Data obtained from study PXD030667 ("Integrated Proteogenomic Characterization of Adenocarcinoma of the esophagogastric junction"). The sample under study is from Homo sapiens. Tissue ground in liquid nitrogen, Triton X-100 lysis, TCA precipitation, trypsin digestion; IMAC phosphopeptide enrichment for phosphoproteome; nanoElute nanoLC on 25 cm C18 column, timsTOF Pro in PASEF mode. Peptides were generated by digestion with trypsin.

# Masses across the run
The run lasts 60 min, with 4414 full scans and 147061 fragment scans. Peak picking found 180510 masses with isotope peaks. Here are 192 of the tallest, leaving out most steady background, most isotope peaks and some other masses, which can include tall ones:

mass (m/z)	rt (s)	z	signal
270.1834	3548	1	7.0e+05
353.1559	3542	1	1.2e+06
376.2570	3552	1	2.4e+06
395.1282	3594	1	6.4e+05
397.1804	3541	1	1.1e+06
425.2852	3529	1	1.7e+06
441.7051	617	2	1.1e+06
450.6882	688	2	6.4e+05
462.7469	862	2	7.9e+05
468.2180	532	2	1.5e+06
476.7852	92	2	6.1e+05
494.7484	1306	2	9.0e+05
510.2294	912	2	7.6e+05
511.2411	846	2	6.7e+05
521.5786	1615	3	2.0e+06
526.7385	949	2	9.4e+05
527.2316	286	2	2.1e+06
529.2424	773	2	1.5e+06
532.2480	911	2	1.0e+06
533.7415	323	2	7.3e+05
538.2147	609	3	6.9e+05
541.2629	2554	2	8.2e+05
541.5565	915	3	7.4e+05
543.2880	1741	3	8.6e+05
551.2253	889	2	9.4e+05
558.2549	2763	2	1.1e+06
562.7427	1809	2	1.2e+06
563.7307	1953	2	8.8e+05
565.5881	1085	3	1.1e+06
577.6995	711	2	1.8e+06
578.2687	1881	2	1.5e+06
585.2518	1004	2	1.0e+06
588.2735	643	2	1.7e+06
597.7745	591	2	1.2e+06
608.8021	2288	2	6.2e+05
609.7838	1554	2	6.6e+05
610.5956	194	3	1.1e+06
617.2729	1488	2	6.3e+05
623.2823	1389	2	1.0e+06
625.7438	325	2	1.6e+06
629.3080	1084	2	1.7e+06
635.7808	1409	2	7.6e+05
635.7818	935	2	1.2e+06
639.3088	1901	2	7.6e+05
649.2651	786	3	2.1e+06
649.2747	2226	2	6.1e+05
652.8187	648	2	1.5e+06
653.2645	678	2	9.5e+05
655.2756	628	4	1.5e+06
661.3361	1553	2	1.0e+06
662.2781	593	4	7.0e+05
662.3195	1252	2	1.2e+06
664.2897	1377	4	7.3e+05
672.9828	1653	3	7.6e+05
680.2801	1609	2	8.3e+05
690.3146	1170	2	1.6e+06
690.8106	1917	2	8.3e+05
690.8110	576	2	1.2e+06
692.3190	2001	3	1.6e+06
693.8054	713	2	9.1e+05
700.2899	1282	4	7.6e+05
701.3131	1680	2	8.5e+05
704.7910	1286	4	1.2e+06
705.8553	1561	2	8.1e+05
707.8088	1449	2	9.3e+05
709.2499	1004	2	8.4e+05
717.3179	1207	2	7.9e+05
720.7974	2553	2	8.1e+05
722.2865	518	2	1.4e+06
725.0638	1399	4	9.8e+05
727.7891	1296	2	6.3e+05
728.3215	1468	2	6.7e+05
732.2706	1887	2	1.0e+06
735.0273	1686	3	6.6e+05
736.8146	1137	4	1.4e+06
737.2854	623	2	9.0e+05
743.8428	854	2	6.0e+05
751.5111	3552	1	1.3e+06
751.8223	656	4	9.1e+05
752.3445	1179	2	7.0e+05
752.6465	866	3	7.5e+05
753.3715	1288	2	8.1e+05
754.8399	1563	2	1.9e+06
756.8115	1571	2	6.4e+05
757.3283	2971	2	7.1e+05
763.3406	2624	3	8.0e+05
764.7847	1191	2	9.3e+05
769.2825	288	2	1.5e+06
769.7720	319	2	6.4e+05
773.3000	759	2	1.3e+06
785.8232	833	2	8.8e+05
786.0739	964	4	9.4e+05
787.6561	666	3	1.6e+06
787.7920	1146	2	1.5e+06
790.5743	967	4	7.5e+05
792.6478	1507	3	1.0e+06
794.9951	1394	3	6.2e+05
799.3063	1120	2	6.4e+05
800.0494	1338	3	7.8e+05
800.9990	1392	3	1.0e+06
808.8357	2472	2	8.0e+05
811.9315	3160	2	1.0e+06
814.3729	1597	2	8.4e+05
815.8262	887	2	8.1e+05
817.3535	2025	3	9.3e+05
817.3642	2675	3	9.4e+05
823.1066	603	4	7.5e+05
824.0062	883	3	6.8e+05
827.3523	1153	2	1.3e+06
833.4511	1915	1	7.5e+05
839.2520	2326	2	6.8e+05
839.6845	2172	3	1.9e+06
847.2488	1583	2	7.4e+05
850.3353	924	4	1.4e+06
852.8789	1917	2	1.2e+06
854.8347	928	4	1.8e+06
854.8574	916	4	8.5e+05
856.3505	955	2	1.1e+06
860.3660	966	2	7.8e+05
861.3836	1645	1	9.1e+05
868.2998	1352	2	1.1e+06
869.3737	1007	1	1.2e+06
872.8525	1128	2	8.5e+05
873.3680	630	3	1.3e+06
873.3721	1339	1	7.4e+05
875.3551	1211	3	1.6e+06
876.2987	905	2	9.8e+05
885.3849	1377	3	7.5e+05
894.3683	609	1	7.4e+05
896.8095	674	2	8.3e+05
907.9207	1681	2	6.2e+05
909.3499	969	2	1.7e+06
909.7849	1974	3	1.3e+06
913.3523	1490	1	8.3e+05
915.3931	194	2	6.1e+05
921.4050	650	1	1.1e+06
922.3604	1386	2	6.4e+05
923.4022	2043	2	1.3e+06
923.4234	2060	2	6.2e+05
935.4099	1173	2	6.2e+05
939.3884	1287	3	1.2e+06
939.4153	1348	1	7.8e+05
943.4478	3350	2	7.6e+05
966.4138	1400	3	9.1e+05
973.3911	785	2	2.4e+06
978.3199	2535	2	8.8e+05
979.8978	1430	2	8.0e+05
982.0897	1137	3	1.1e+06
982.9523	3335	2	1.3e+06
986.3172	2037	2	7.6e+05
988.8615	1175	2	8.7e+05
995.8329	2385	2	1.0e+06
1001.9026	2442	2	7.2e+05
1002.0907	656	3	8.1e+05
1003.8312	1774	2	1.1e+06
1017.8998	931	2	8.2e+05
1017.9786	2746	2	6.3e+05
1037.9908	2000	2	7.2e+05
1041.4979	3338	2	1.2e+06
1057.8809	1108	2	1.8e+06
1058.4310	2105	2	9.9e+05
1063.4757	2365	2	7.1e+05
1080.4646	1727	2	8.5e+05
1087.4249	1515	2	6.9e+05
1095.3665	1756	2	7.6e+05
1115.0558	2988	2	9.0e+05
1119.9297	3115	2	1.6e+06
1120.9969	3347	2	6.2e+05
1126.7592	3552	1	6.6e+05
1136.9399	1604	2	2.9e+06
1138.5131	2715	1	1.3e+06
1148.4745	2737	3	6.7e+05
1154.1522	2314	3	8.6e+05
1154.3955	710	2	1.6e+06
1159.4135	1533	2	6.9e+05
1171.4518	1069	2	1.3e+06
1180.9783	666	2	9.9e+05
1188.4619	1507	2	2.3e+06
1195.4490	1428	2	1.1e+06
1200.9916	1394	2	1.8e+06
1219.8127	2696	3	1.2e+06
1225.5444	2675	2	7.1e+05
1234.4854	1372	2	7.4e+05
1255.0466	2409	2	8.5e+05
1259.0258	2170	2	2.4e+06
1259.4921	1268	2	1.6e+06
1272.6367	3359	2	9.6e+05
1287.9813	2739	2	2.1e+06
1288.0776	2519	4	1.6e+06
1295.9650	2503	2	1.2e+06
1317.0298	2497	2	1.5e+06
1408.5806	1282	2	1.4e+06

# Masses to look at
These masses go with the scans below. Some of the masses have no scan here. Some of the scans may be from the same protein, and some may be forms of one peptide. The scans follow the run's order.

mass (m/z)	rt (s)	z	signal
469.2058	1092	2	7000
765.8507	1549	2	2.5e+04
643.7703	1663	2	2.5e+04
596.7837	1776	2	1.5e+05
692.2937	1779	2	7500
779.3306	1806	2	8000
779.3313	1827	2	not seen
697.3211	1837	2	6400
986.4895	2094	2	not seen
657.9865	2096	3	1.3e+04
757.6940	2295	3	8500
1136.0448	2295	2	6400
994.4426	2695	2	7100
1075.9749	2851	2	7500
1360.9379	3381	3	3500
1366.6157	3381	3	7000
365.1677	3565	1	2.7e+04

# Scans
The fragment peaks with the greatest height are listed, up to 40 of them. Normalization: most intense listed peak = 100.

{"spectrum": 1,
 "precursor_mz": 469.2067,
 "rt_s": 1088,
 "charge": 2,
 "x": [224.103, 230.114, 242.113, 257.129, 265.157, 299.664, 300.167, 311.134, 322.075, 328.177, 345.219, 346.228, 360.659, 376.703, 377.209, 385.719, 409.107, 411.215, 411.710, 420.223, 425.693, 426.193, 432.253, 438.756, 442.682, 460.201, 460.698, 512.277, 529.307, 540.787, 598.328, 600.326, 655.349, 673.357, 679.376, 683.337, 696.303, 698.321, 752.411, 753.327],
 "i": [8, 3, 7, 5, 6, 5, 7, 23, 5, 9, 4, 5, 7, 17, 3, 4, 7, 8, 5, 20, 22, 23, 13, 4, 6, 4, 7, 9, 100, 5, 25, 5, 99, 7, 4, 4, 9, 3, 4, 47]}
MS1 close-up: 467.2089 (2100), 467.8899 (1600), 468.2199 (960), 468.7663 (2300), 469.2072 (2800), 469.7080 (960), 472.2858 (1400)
Peptide: SPGS[Phospho]PSLGR
Match confidence: almost certain, 99%
Fragment annotation: {"y5": 529.307, "y7-98": 655.349, "y7": 753.327, "y6-98": 598.328, "y8^2+ isotope": 426.193, "b4-98": 311.134, "y8^2+": 425.693, "prec-98^2+": 420.223, "y8-98^2+": 376.703, "y4": 432.253, "y5-17": 512.277, "y7-98^2+": 328.177, "y6": 696.303, "b3-18": 224.103, "b4": 409.107, "prec-17^2+": 460.698, "b3": 242.113, "y5^2+": 265.157, "y6-98^2+": 299.664, "y8-98": 752.411, "y3": 345.219, "prec-18^2+": 460.201}

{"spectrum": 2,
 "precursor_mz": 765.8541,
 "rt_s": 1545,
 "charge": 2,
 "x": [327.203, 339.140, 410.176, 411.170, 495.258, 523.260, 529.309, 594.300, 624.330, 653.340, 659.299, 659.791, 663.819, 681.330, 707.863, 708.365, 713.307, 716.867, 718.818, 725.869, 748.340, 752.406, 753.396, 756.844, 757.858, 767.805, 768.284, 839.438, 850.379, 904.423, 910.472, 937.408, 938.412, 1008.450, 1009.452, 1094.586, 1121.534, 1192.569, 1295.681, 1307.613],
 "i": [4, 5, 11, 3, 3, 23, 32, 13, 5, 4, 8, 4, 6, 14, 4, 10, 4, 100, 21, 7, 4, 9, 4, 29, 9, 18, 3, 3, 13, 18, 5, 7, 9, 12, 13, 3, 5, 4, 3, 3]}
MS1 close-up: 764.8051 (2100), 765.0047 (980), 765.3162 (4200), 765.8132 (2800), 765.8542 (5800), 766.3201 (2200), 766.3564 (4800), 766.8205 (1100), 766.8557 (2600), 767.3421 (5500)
Peptide: HSNAIASPGS[Phospho]PSLGR
Match confidence: almost certain, 99%
Fragment annotation: {"prec-98^2+": 716.867, "y5": 529.309, "prec-18^2+": 756.844, "b5": 523.260, "b10-98": 904.423, "b7": 681.330, "b6": 594.300, "y8": 850.379, "y10 isotope": 1009.452, "y10": 1008.450, "b4": 410.176, "y8-98": 752.406, "y9 isotope": 938.412, "y9": 937.408, "y10-98": 910.472, "y11": 1121.534, "b3": 339.140, "y12": 1192.569, "y14-98": 1295.681, "y9-98": 839.438, "y12-98": 1094.586}

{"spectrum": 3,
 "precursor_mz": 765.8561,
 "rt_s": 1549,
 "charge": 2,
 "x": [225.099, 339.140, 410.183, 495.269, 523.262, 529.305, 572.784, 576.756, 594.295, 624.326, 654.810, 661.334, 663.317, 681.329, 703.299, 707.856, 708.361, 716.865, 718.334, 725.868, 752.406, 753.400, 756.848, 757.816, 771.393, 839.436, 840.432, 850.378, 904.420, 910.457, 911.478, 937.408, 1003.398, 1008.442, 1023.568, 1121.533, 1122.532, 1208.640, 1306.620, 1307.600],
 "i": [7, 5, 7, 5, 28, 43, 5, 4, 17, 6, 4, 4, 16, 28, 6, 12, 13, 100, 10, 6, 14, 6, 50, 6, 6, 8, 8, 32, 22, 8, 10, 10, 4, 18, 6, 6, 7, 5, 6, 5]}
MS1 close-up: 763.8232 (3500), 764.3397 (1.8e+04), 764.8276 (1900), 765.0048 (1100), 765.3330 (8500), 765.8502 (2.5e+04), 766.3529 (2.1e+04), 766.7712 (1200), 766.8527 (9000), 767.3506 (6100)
Same precursor as scan 2 and at about the same time. Shared peaks include scan 2's b5, b6, b7, y5, y8, y9, y10 and y11.
Peptide: HSNAIASPGS[Phospho]PSLGR
Match confidence: almost certain, 99%
Fragment annotation: {"prec-98^2+": 716.865, "prec-18^2+": 756.848, "y5": 529.305, "y8": 850.378, "b7": 681.329, "b5": 523.262, "b10-98": 904.420, "y10": 1008.442, "b6": 594.295, "b7-18": 663.317, "y8-98": 752.406, "y9": 937.408, "y9-98 isotope": 840.432, "y9-98": 839.436, "y10-98": 910.457, "b4": 410.183, "y11 isotope": 1122.532, "b2": 225.099, "y13": 1306.620, "y11": 1121.533, "y11-98": 1023.568, "y13-98": 1208.640, "a5": 495.269, "b3": 339.140}

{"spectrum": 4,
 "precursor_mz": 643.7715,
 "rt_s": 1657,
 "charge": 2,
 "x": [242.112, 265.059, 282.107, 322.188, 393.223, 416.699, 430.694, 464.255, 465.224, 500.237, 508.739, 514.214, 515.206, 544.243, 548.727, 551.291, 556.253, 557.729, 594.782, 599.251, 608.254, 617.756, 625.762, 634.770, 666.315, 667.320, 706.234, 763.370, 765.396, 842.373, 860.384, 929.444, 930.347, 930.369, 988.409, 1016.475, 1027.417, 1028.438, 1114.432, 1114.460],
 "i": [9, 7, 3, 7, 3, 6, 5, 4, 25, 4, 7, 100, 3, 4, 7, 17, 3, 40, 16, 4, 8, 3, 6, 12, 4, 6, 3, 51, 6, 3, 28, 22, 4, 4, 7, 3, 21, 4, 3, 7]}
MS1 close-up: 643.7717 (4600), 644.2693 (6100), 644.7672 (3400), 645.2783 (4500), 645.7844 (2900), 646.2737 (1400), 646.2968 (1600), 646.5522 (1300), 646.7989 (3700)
Peptide: ATSPS[Phospho]PDSAAFR
Match confidence: almost certain, 99%
Fragment annotation: {"y9^2+": 514.214, "y7": 763.370, "y10^2+": 557.729, "y9-98^2+": 465.224, "y9-98": 929.444, "y9": 1027.417, "y5": 551.291, "prec-98^2+": 594.782, "prec-18^2+": 634.770, "b3-18": 242.112, "y11^2+": 608.254, "internal PS[Phospho]": 265.059, "y2": 322.188, "y10": 1114.460, "y10-98^2+": 508.739, "y10-18^2+": 548.727, "y8-98^2+": 416.699, "y4": 464.255, "y11-18^2+": 599.251, "y6": 666.315, "y8": 930.369, "y10-98": 1016.475, "y3": 393.223}

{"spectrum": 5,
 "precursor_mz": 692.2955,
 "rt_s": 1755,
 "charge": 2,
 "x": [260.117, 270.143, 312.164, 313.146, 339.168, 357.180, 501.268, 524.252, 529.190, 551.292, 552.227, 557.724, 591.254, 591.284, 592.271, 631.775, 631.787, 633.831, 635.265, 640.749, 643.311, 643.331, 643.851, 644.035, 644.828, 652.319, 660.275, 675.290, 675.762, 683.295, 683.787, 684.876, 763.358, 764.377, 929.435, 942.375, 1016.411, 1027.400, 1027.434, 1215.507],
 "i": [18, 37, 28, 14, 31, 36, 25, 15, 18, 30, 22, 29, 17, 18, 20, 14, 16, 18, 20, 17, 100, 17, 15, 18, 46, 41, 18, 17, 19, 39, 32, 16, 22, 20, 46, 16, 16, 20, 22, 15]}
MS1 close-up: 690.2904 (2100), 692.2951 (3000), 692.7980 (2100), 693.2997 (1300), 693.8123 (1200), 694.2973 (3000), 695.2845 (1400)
Against scan 4, this peptide measures about 97.05 Da heavier. The peaks in common include that scan's y5, y7, y9 and y10^2+.
Peptide: PATSPS[Phospho]PDSAAFR
Match confidence: more likely than not, 65%
Fragment annotation: {"prec-98^2+": 643.311, "y9-98": 929.435, "prec-18^2+": 683.295, "b3": 270.143, "b4": 357.180, "prec-17^2+": 683.787, "b4-18": 339.168, "y5": 551.292, "y10^2+": 557.724, "y9": 1027.434, "y7": 763.358, "y12-17^2+": 635.265, "y11": 1215.507}

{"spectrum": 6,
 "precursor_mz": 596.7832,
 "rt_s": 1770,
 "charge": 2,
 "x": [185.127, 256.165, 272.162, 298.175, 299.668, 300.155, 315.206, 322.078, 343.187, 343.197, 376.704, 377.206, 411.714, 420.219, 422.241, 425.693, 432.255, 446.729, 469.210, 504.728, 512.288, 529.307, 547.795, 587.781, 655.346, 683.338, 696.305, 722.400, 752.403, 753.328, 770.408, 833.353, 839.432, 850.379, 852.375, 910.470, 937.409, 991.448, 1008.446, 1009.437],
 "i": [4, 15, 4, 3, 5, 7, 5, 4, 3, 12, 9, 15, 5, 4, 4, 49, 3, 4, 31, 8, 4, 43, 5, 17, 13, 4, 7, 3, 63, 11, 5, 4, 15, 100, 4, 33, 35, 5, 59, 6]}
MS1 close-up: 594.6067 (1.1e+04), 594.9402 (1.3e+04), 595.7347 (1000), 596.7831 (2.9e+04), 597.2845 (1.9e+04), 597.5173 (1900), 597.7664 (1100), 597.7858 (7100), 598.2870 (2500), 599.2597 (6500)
Compared with scan 1, this peptide measures about 255.15 Da heavier. The peaks in common include scan 1's y4, y5, y6, y7 and y8^2+.
Peptide: AIASPGS[Phospho]PSLGR
Match confidence: almost certain, 99%
Fragment annotation: {"y8": 850.379, "y8-98": 752.403, "y10": 1008.446, "y8^2+": 425.693, "y5": 529.307, "y9": 937.409, "y10-98": 910.470, "y9^2+": 469.210, "prec-18^2+": 587.781, "b3": 256.165, "y9-98": 839.432, "y7-98": 655.346, "b4": 343.197, "y7": 753.328, "y8-98^2+": 376.704, "y10^2+": 504.728, "y6": 696.305, "prec-98^2+": 547.795, "y6-98^2+": 299.668, "internal IAS": 272.162, "y8-17": 833.353, "internal PGS[Phospho]": 322.078, "b5-18": 422.241, "y9-98^2+": 420.219, "b2": 185.127, "internal PSL": 298.175, "y4": 432.255}

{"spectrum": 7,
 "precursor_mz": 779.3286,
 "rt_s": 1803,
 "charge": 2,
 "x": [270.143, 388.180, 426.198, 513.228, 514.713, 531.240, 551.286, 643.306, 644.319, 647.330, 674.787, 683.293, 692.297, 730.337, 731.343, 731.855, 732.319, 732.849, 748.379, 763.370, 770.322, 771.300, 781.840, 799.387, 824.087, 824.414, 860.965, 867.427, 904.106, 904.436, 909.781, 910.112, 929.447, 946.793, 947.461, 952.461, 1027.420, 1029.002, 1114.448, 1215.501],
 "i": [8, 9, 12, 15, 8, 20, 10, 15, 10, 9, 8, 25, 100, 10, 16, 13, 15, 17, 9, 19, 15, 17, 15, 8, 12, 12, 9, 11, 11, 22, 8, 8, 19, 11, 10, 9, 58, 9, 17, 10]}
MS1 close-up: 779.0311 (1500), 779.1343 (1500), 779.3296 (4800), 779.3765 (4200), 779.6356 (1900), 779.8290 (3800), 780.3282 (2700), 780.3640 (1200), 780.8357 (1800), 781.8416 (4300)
Relative to scan 4, this peptide measures about 271.11 Da heavier. The peaks in common include that scan's y5, y7, y9 and y10.
Peptide: SSPATSPS[Phospho]PDSAAFR
Match confidence: highly likely, 90%
Fragment annotation: {"y13^2+": 692.297, "y9": 1027.420, "y13-18^2+": 683.293, "b6": 531.240, "y9-98": 929.447, "y7": 763.370, "y10": 1114.448, "y13-98^2+": 643.306, "prec-18^2+": 770.322, "b6-18": 513.228, "b5-18": 426.198, "y5": 551.286, "prec-98^2+": 730.337, "y11": 1215.501, "internal PAT": 270.143}

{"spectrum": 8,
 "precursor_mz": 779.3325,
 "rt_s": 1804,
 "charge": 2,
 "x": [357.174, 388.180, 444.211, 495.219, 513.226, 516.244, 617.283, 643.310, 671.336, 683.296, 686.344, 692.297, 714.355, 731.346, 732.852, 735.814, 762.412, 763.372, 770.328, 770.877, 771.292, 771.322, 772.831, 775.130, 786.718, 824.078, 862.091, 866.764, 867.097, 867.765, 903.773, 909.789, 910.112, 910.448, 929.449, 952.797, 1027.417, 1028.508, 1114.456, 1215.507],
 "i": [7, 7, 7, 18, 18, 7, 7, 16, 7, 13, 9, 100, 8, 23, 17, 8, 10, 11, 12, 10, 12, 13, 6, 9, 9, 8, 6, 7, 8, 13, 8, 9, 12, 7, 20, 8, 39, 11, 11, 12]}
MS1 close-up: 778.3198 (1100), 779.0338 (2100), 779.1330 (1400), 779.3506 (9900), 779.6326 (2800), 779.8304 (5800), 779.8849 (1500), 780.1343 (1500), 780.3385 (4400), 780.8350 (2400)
The same precursor as scan 7 and at about the same time. Recurring here: scan 7's y7, y9, y10, y11 and y13^2+.
Peptide: SSPATSPS[Phospho]PDSAAFR
Match confidence: highly likely, 85%
Fragment annotation: {"y13^2+": 692.297, "y9": 1027.417, "y9-98": 929.449, "b6-18": 513.226, "y13-98^2+": 643.310, "y13-18^2+": 683.296, "y11": 1215.507, "prec-18^2+": 770.328, "y7": 763.372, "y10": 1114.456, "y14^2+": 735.814, "internal SPAT": 357.174, "b5": 444.211}

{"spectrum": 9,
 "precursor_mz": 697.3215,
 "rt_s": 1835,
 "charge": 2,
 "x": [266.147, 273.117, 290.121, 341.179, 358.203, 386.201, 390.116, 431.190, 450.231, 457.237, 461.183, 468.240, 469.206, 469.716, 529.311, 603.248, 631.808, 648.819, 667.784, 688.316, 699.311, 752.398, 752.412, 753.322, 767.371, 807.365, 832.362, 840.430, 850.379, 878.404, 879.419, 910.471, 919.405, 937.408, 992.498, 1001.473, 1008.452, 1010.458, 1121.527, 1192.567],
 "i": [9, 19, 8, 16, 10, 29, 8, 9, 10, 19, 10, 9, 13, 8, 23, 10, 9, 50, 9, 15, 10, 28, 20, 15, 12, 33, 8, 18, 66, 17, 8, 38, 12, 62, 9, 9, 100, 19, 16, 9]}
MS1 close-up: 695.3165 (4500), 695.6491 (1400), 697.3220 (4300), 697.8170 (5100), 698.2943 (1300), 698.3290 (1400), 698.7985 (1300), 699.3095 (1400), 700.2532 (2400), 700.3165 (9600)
Against scan 2, the neutral mass is about 137.07 Da lighter. The peaks in common include that scan's y5, y8, y9, y10, y11 and y12. Shifted by that mass: that scan's b4 to 273.117 (b3 here), b5 to 386.201 (b4 here), b6 to 457.237 (b5 here).
Peptide: SNAIASPGS[Phospho]PSLGR
Match confidence: highly likely, 95%
Fragment annotation: {"y10": 1008.452, "y8": 850.379, "y9": 937.408, "y10-98": 910.471, "b4": 386.201, "y8-98": 752.398, "y5": 529.311, "b3": 273.117, "b5": 457.237, "y11": 1121.527, "y7": 753.322, "prec-18^2+": 688.316, "y9^2+": 469.206, "b9-98": 767.371, "y9-18": 919.405, "a4": 358.203, "y12": 1192.567, "y8-18": 832.362}

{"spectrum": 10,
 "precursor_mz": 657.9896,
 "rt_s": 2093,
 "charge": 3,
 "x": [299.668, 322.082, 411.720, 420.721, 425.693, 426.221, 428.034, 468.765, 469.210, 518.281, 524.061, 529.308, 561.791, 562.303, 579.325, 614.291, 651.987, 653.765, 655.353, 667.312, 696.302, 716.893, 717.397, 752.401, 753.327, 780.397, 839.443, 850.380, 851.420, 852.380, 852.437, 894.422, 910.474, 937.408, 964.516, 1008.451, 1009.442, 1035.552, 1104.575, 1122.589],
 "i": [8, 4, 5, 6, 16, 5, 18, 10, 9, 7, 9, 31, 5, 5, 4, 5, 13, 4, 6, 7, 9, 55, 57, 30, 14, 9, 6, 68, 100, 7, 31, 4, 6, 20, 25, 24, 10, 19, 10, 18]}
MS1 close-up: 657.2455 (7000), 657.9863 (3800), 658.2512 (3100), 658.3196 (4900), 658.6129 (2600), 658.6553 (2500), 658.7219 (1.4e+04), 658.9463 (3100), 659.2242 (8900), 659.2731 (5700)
Against scan 3, the neutral mass is about 441.25 Da heavier. Shared peaks include scan 3's y5, y8, y9 and y10. Shifted by that mass: that scan's b3 to 780.397 (b8 here), b5 to 964.516 (b10 here), b6 to 1035.552 (b11 here), b7 to 1122.589 (b12 here).
Peptide: LASGLHSNAIASPGS[Phospho]PSLGR
Match confidence: almost certain, 98%
Fragment annotation: {"y8": 850.380, "y5": 529.308, "y8-98": 752.401, "b10": 964.516, "y10": 1008.451, "y9": 937.408, "b11": 1035.552, "b12": 1122.589, "y8^2+": 425.693, "y7": 753.327, "prec-18^3+": 651.987, "b12-18": 1104.575, "y6": 696.302, "y9^2+": 469.210, "b8": 780.397, "y6-98^2+": 299.668, "b11^2+": 518.281, "y10-98": 910.474, "y9-98": 839.443, "y7-98": 655.353, "b12^2+": 561.791, "b9^2+": 426.221, "y18^2+": 894.422, "b6": 579.325}

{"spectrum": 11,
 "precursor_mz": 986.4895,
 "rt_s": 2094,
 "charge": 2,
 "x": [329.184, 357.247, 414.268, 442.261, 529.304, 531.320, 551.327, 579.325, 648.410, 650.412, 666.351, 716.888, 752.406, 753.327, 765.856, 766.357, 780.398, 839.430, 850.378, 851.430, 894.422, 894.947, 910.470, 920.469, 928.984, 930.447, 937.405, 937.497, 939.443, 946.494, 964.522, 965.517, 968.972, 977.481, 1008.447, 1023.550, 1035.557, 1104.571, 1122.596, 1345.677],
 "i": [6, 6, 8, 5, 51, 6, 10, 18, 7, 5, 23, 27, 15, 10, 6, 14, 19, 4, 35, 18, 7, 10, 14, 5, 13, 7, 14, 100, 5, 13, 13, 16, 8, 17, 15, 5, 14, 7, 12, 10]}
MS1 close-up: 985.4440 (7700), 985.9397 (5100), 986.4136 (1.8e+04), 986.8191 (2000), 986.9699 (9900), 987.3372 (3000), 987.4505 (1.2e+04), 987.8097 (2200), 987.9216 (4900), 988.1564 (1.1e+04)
The same neutral mass as scan 10, at another charge and at about the same time. Recurring here: that scan's b11, b12, y5, y7, y8, y9, y10 and y18^2+.
Peptide: LASGLHSNAIASPGS[Phospho]PSLGR
Match confidence: almost certain, 98%
Fragment annotation: {"prec-98^2+": 937.497, "y5": 529.304, "y8": 850.378, "b7": 666.351, "b8": 780.398, "b9": 851.430, "b6": 579.325, "prec-18^2+": 977.481, "y8-98": 752.406, "y10": 1008.447, "y9": 937.405, "b11": 1035.557, "y10-98": 910.470, "b10-18": 946.494, "b10": 964.522, "b12": 1122.596, "a6": 551.327, "b15-98": 1345.677, "y7": 753.327, "a5": 414.268, "y18^2+": 894.422, "b12-18": 1104.571, "y15^2+": 765.856, "b4": 329.184, "b5": 442.261, "y11-98": 1023.550, "y9-98": 839.430}

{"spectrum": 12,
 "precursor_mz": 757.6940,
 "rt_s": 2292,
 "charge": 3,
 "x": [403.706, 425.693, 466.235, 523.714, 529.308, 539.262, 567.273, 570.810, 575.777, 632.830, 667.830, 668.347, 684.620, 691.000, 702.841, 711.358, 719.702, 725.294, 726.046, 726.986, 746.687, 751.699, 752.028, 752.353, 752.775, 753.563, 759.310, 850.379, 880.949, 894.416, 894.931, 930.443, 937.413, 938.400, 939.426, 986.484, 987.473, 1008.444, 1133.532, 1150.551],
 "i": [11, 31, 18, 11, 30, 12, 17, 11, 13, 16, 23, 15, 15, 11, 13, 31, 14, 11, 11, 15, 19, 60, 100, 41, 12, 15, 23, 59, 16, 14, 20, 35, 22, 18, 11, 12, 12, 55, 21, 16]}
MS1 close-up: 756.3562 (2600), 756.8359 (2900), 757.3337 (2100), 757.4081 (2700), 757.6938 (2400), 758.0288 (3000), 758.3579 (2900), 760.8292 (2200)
Relative to scan 11, this peptide measures about 299.10 Da heavier. Shared peaks include scan 11's y5, y8, y9, y10 and y18^2+. Shifted by that mass: scan 11's b9 to 1150.551 (b12 here).
Peptide: QGNLASGLHSNAIASPGS[Phospho]PSLGR
Match confidence: highly likely, 90%
Fragment annotation: {"prec-17^3+": 752.028, "prec-18^3+": 751.699, "y8": 850.379, "y10": 1008.444, "y8^2+": 425.693, "b15^2+": 711.358, "y5": 529.308, "y9": 937.413, "b12-17": 1133.532, "b5-18": 466.235, "b12-17^2+": 567.273, "b12": 1150.551, "y19-98^2+": 880.949, "y18^2+": 894.416, "b12^2+": 575.777, "b15-17^2+": 702.841, "y20^2+": 986.484}

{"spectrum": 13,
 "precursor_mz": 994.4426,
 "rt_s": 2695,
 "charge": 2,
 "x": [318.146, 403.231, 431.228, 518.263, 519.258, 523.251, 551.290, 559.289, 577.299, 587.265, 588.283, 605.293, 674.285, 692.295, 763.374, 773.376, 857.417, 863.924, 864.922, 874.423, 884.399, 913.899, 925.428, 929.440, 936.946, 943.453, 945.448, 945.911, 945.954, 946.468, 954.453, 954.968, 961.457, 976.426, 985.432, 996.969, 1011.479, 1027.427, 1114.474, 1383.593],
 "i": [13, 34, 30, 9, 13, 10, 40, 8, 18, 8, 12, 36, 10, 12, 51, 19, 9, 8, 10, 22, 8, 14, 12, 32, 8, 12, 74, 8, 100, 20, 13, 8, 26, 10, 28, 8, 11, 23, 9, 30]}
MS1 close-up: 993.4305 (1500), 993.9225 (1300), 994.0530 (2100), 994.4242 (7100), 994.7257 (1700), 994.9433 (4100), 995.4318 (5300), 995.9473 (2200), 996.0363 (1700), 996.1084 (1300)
Compared with scan 8, the neutral mass is about 430.22 Da heavier. Shared peaks include scan 8's y7, y9, y10 and y13^2+. Moved by the same mass: scan 8's b5 to 874.423 (b9 here).
Peptide: YPGLSSPATSPS[Phospho]PDSAAFR
Match confidence: almost certain, 98%
Fragment annotation: {"prec-98^2+ isotope": 945.954, "prec-98^2+": 945.448, "y7": 763.374, "y5": 551.290, "b6": 605.293, "a4": 403.231, "y9-98": 929.440, "b4": 431.228, "y13": 1383.593, "prec-18^2+": 985.432, "b10": 961.457, "y9": 1027.427, "b9": 874.423, "b8": 773.376, "a6": 577.299, "b3": 318.146, "y13^2+": 692.295, "b10-18": 943.453, "y10": 1114.474, "b5": 518.263, "y18-98^2+": 863.924}

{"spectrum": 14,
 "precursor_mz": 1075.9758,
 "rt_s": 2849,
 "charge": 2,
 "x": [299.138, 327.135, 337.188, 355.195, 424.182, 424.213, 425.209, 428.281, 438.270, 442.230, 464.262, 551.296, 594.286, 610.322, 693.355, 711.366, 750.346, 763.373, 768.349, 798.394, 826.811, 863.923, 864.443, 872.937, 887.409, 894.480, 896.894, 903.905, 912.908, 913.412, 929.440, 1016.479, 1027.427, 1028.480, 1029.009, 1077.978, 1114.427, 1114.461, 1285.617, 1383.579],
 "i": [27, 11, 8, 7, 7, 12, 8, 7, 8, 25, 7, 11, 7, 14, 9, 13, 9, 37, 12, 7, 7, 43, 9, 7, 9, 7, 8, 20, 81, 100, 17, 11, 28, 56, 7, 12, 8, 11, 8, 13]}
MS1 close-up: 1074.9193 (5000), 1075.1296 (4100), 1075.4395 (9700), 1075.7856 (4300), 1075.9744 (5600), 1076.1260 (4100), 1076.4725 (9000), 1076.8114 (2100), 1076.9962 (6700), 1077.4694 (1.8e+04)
Relative to scan 13, this peptide measures about 163.07 Da heavier. Recurring here: that scan's y5, y7, y9, y10 and y13. Moved by the same mass: that scan's b4 to 594.286 (b5 here), b6 to 768.349 (b7 here).
Peptide: YYPGLSSPATSPS[Phospho]PDSAAFR
Match confidence: highly likely, 90%
Fragment annotation: {"y18^2+ isotope": 913.412, "y18^2+": 912.908, "y18-98^2+": 863.923, "y7": 763.373, "y9": 1027.427, "a2": 299.138, "internal PGLSS": 442.230, "y18-18^2+": 903.905, "y9-98": 929.440, "y13": 1383.579, "b7": 768.349, "y5": 551.296, "y10-98": 1016.479, "y10": 1114.461, "b2": 327.135, "b7-18": 750.346, "y13-98": 1285.617, "internal PGLS": 355.195, "y4": 464.262, "b5": 594.286, "b3": 424.182}

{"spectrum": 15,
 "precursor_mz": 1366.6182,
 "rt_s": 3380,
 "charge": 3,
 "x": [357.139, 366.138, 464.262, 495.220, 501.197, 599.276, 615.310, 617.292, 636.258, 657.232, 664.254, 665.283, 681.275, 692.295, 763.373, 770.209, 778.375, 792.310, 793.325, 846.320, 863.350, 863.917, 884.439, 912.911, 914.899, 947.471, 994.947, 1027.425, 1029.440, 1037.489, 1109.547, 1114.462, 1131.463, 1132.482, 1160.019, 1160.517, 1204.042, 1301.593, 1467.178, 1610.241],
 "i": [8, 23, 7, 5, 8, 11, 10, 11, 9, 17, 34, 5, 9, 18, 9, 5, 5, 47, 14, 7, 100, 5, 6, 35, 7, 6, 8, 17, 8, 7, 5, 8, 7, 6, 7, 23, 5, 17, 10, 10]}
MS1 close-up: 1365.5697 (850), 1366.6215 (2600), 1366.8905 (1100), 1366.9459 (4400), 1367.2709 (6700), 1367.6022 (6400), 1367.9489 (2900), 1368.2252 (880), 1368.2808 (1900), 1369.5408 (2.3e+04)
Relative to scan 14, the neutral mass is about 1946.90 Da heavier. Shared peaks include that scan's y4, y7, y9, y10 and y18^2+.
Peptide: QSSASGYQAPSTPSFPVSPAYYPGLSSPATSPS[Phospho]PDSAAFR
Match confidence: more likely than not, 80%
Other contenders: QSSASGYQAPSTPSFPVSPAYYPGLSSPATS[Phospho]PSPDSAAFR (less likely, 5%)
These differ only in where the modification sits.
Fragment annotation (first sequence): {"b9-17": 863.350, "b8-17": 792.310, "y18^2+": 912.911, "b7-17": 664.254, "y13^2+": 692.295, "y25^2+": 1301.593, "y9": 1027.425, "internal PSTPSF": 617.292, "y28^2+": 1467.178, "internal PSFPVS": 615.310, "b7": 681.275, "y7": 763.373, "y10": 1114.462, "b6-17": 501.197, "b4-17": 357.139, "y4": 464.262, "y22^2+": 1160.019, "y18-98^2+": 863.917, "internal PAYY": 495.220}

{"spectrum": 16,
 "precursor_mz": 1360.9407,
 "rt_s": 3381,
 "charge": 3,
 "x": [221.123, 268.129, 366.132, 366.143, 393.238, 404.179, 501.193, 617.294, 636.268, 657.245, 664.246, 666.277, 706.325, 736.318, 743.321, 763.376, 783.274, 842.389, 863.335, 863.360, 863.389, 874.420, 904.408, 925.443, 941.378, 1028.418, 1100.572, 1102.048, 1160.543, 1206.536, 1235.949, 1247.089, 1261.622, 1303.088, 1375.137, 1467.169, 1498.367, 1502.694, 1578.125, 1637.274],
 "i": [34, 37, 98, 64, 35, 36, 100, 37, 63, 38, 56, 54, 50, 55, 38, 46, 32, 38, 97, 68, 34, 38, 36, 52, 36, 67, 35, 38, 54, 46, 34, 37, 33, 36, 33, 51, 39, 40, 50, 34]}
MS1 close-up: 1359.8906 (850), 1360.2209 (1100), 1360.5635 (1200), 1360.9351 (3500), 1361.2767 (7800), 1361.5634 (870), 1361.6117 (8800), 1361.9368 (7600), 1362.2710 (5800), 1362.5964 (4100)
Peptide: RPKTISIDENMEPSPTGDFYPSPSSPAAGSRT[Phospho]WHER
Match confidence: about even, 45%
Other contenders: LAWEGNETVTTRLWGLFC[Carbamidomethyl]SSRFLNATC[Carbamidomethyl]DEY[Phospho]FTR (less likely, 5%)
The fragments do not clearly separate these candidates.
Fragment annotation (first sequence): {"b31^2+": 1637.274}

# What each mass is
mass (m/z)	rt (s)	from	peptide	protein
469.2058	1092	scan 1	SPGS[Phospho]PSLGR	TNS1
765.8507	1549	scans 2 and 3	HSNAIASPGS[Phospho]PSLGR	TNS1
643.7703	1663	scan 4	ATSPS[Phospho]PDSAAFR	TNS1
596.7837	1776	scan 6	AIASPGS[Phospho]PSLGR	TNS1
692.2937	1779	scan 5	PATSPS[Phospho]PDSAAFR (uncertain)	TNS1, if the peptide is right
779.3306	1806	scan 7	SSPATSPS[Phospho]PDSAAFR	TNS1
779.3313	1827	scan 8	SSPATSPS[Phospho]PDSAAFR	TNS1
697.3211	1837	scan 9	SNAIASPGS[Phospho]PSLGR	TNS1
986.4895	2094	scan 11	LASGLHSNAIASPGS[Phospho]PSLGR	TNS1
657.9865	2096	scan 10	LASGLHSNAIASPGS[Phospho]PSLGR	TNS1
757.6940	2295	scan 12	QGNLASGLHSNAIASPGS[Phospho]PSLGR	TNS1
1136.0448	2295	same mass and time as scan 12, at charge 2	QGNLASGLHSNAIASPGS[Phospho]PSLGR	TNS1
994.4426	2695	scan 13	YPGLSSPATSPS[Phospho]PDSAAFR	TNS1
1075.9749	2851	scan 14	YYPGLSSPATSPS[Phospho]PDSAAFR	TNS1
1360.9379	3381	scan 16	RPKTISIDENMEPSPTGDFYPSPSSPAAGSRT[Phospho]WHER (only a guess)	-
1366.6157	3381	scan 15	QSSASGYQAPSTPSFPVSPAYYPGLSSPATSPS[Phospho]PDSAAFR (site uncertain)	TNS1
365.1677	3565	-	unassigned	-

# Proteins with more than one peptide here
- Scans 1, 2, 3, 4, 6, 7, 8, 9, 10, 11, 12, 13, 14 and 15: 11 peptides of Tensin-1 (TNS1, Q9HBL0). These scans cover residues 1384-1406 and 1443-1482 of its 1839 residues. Scan 5 may belong here too.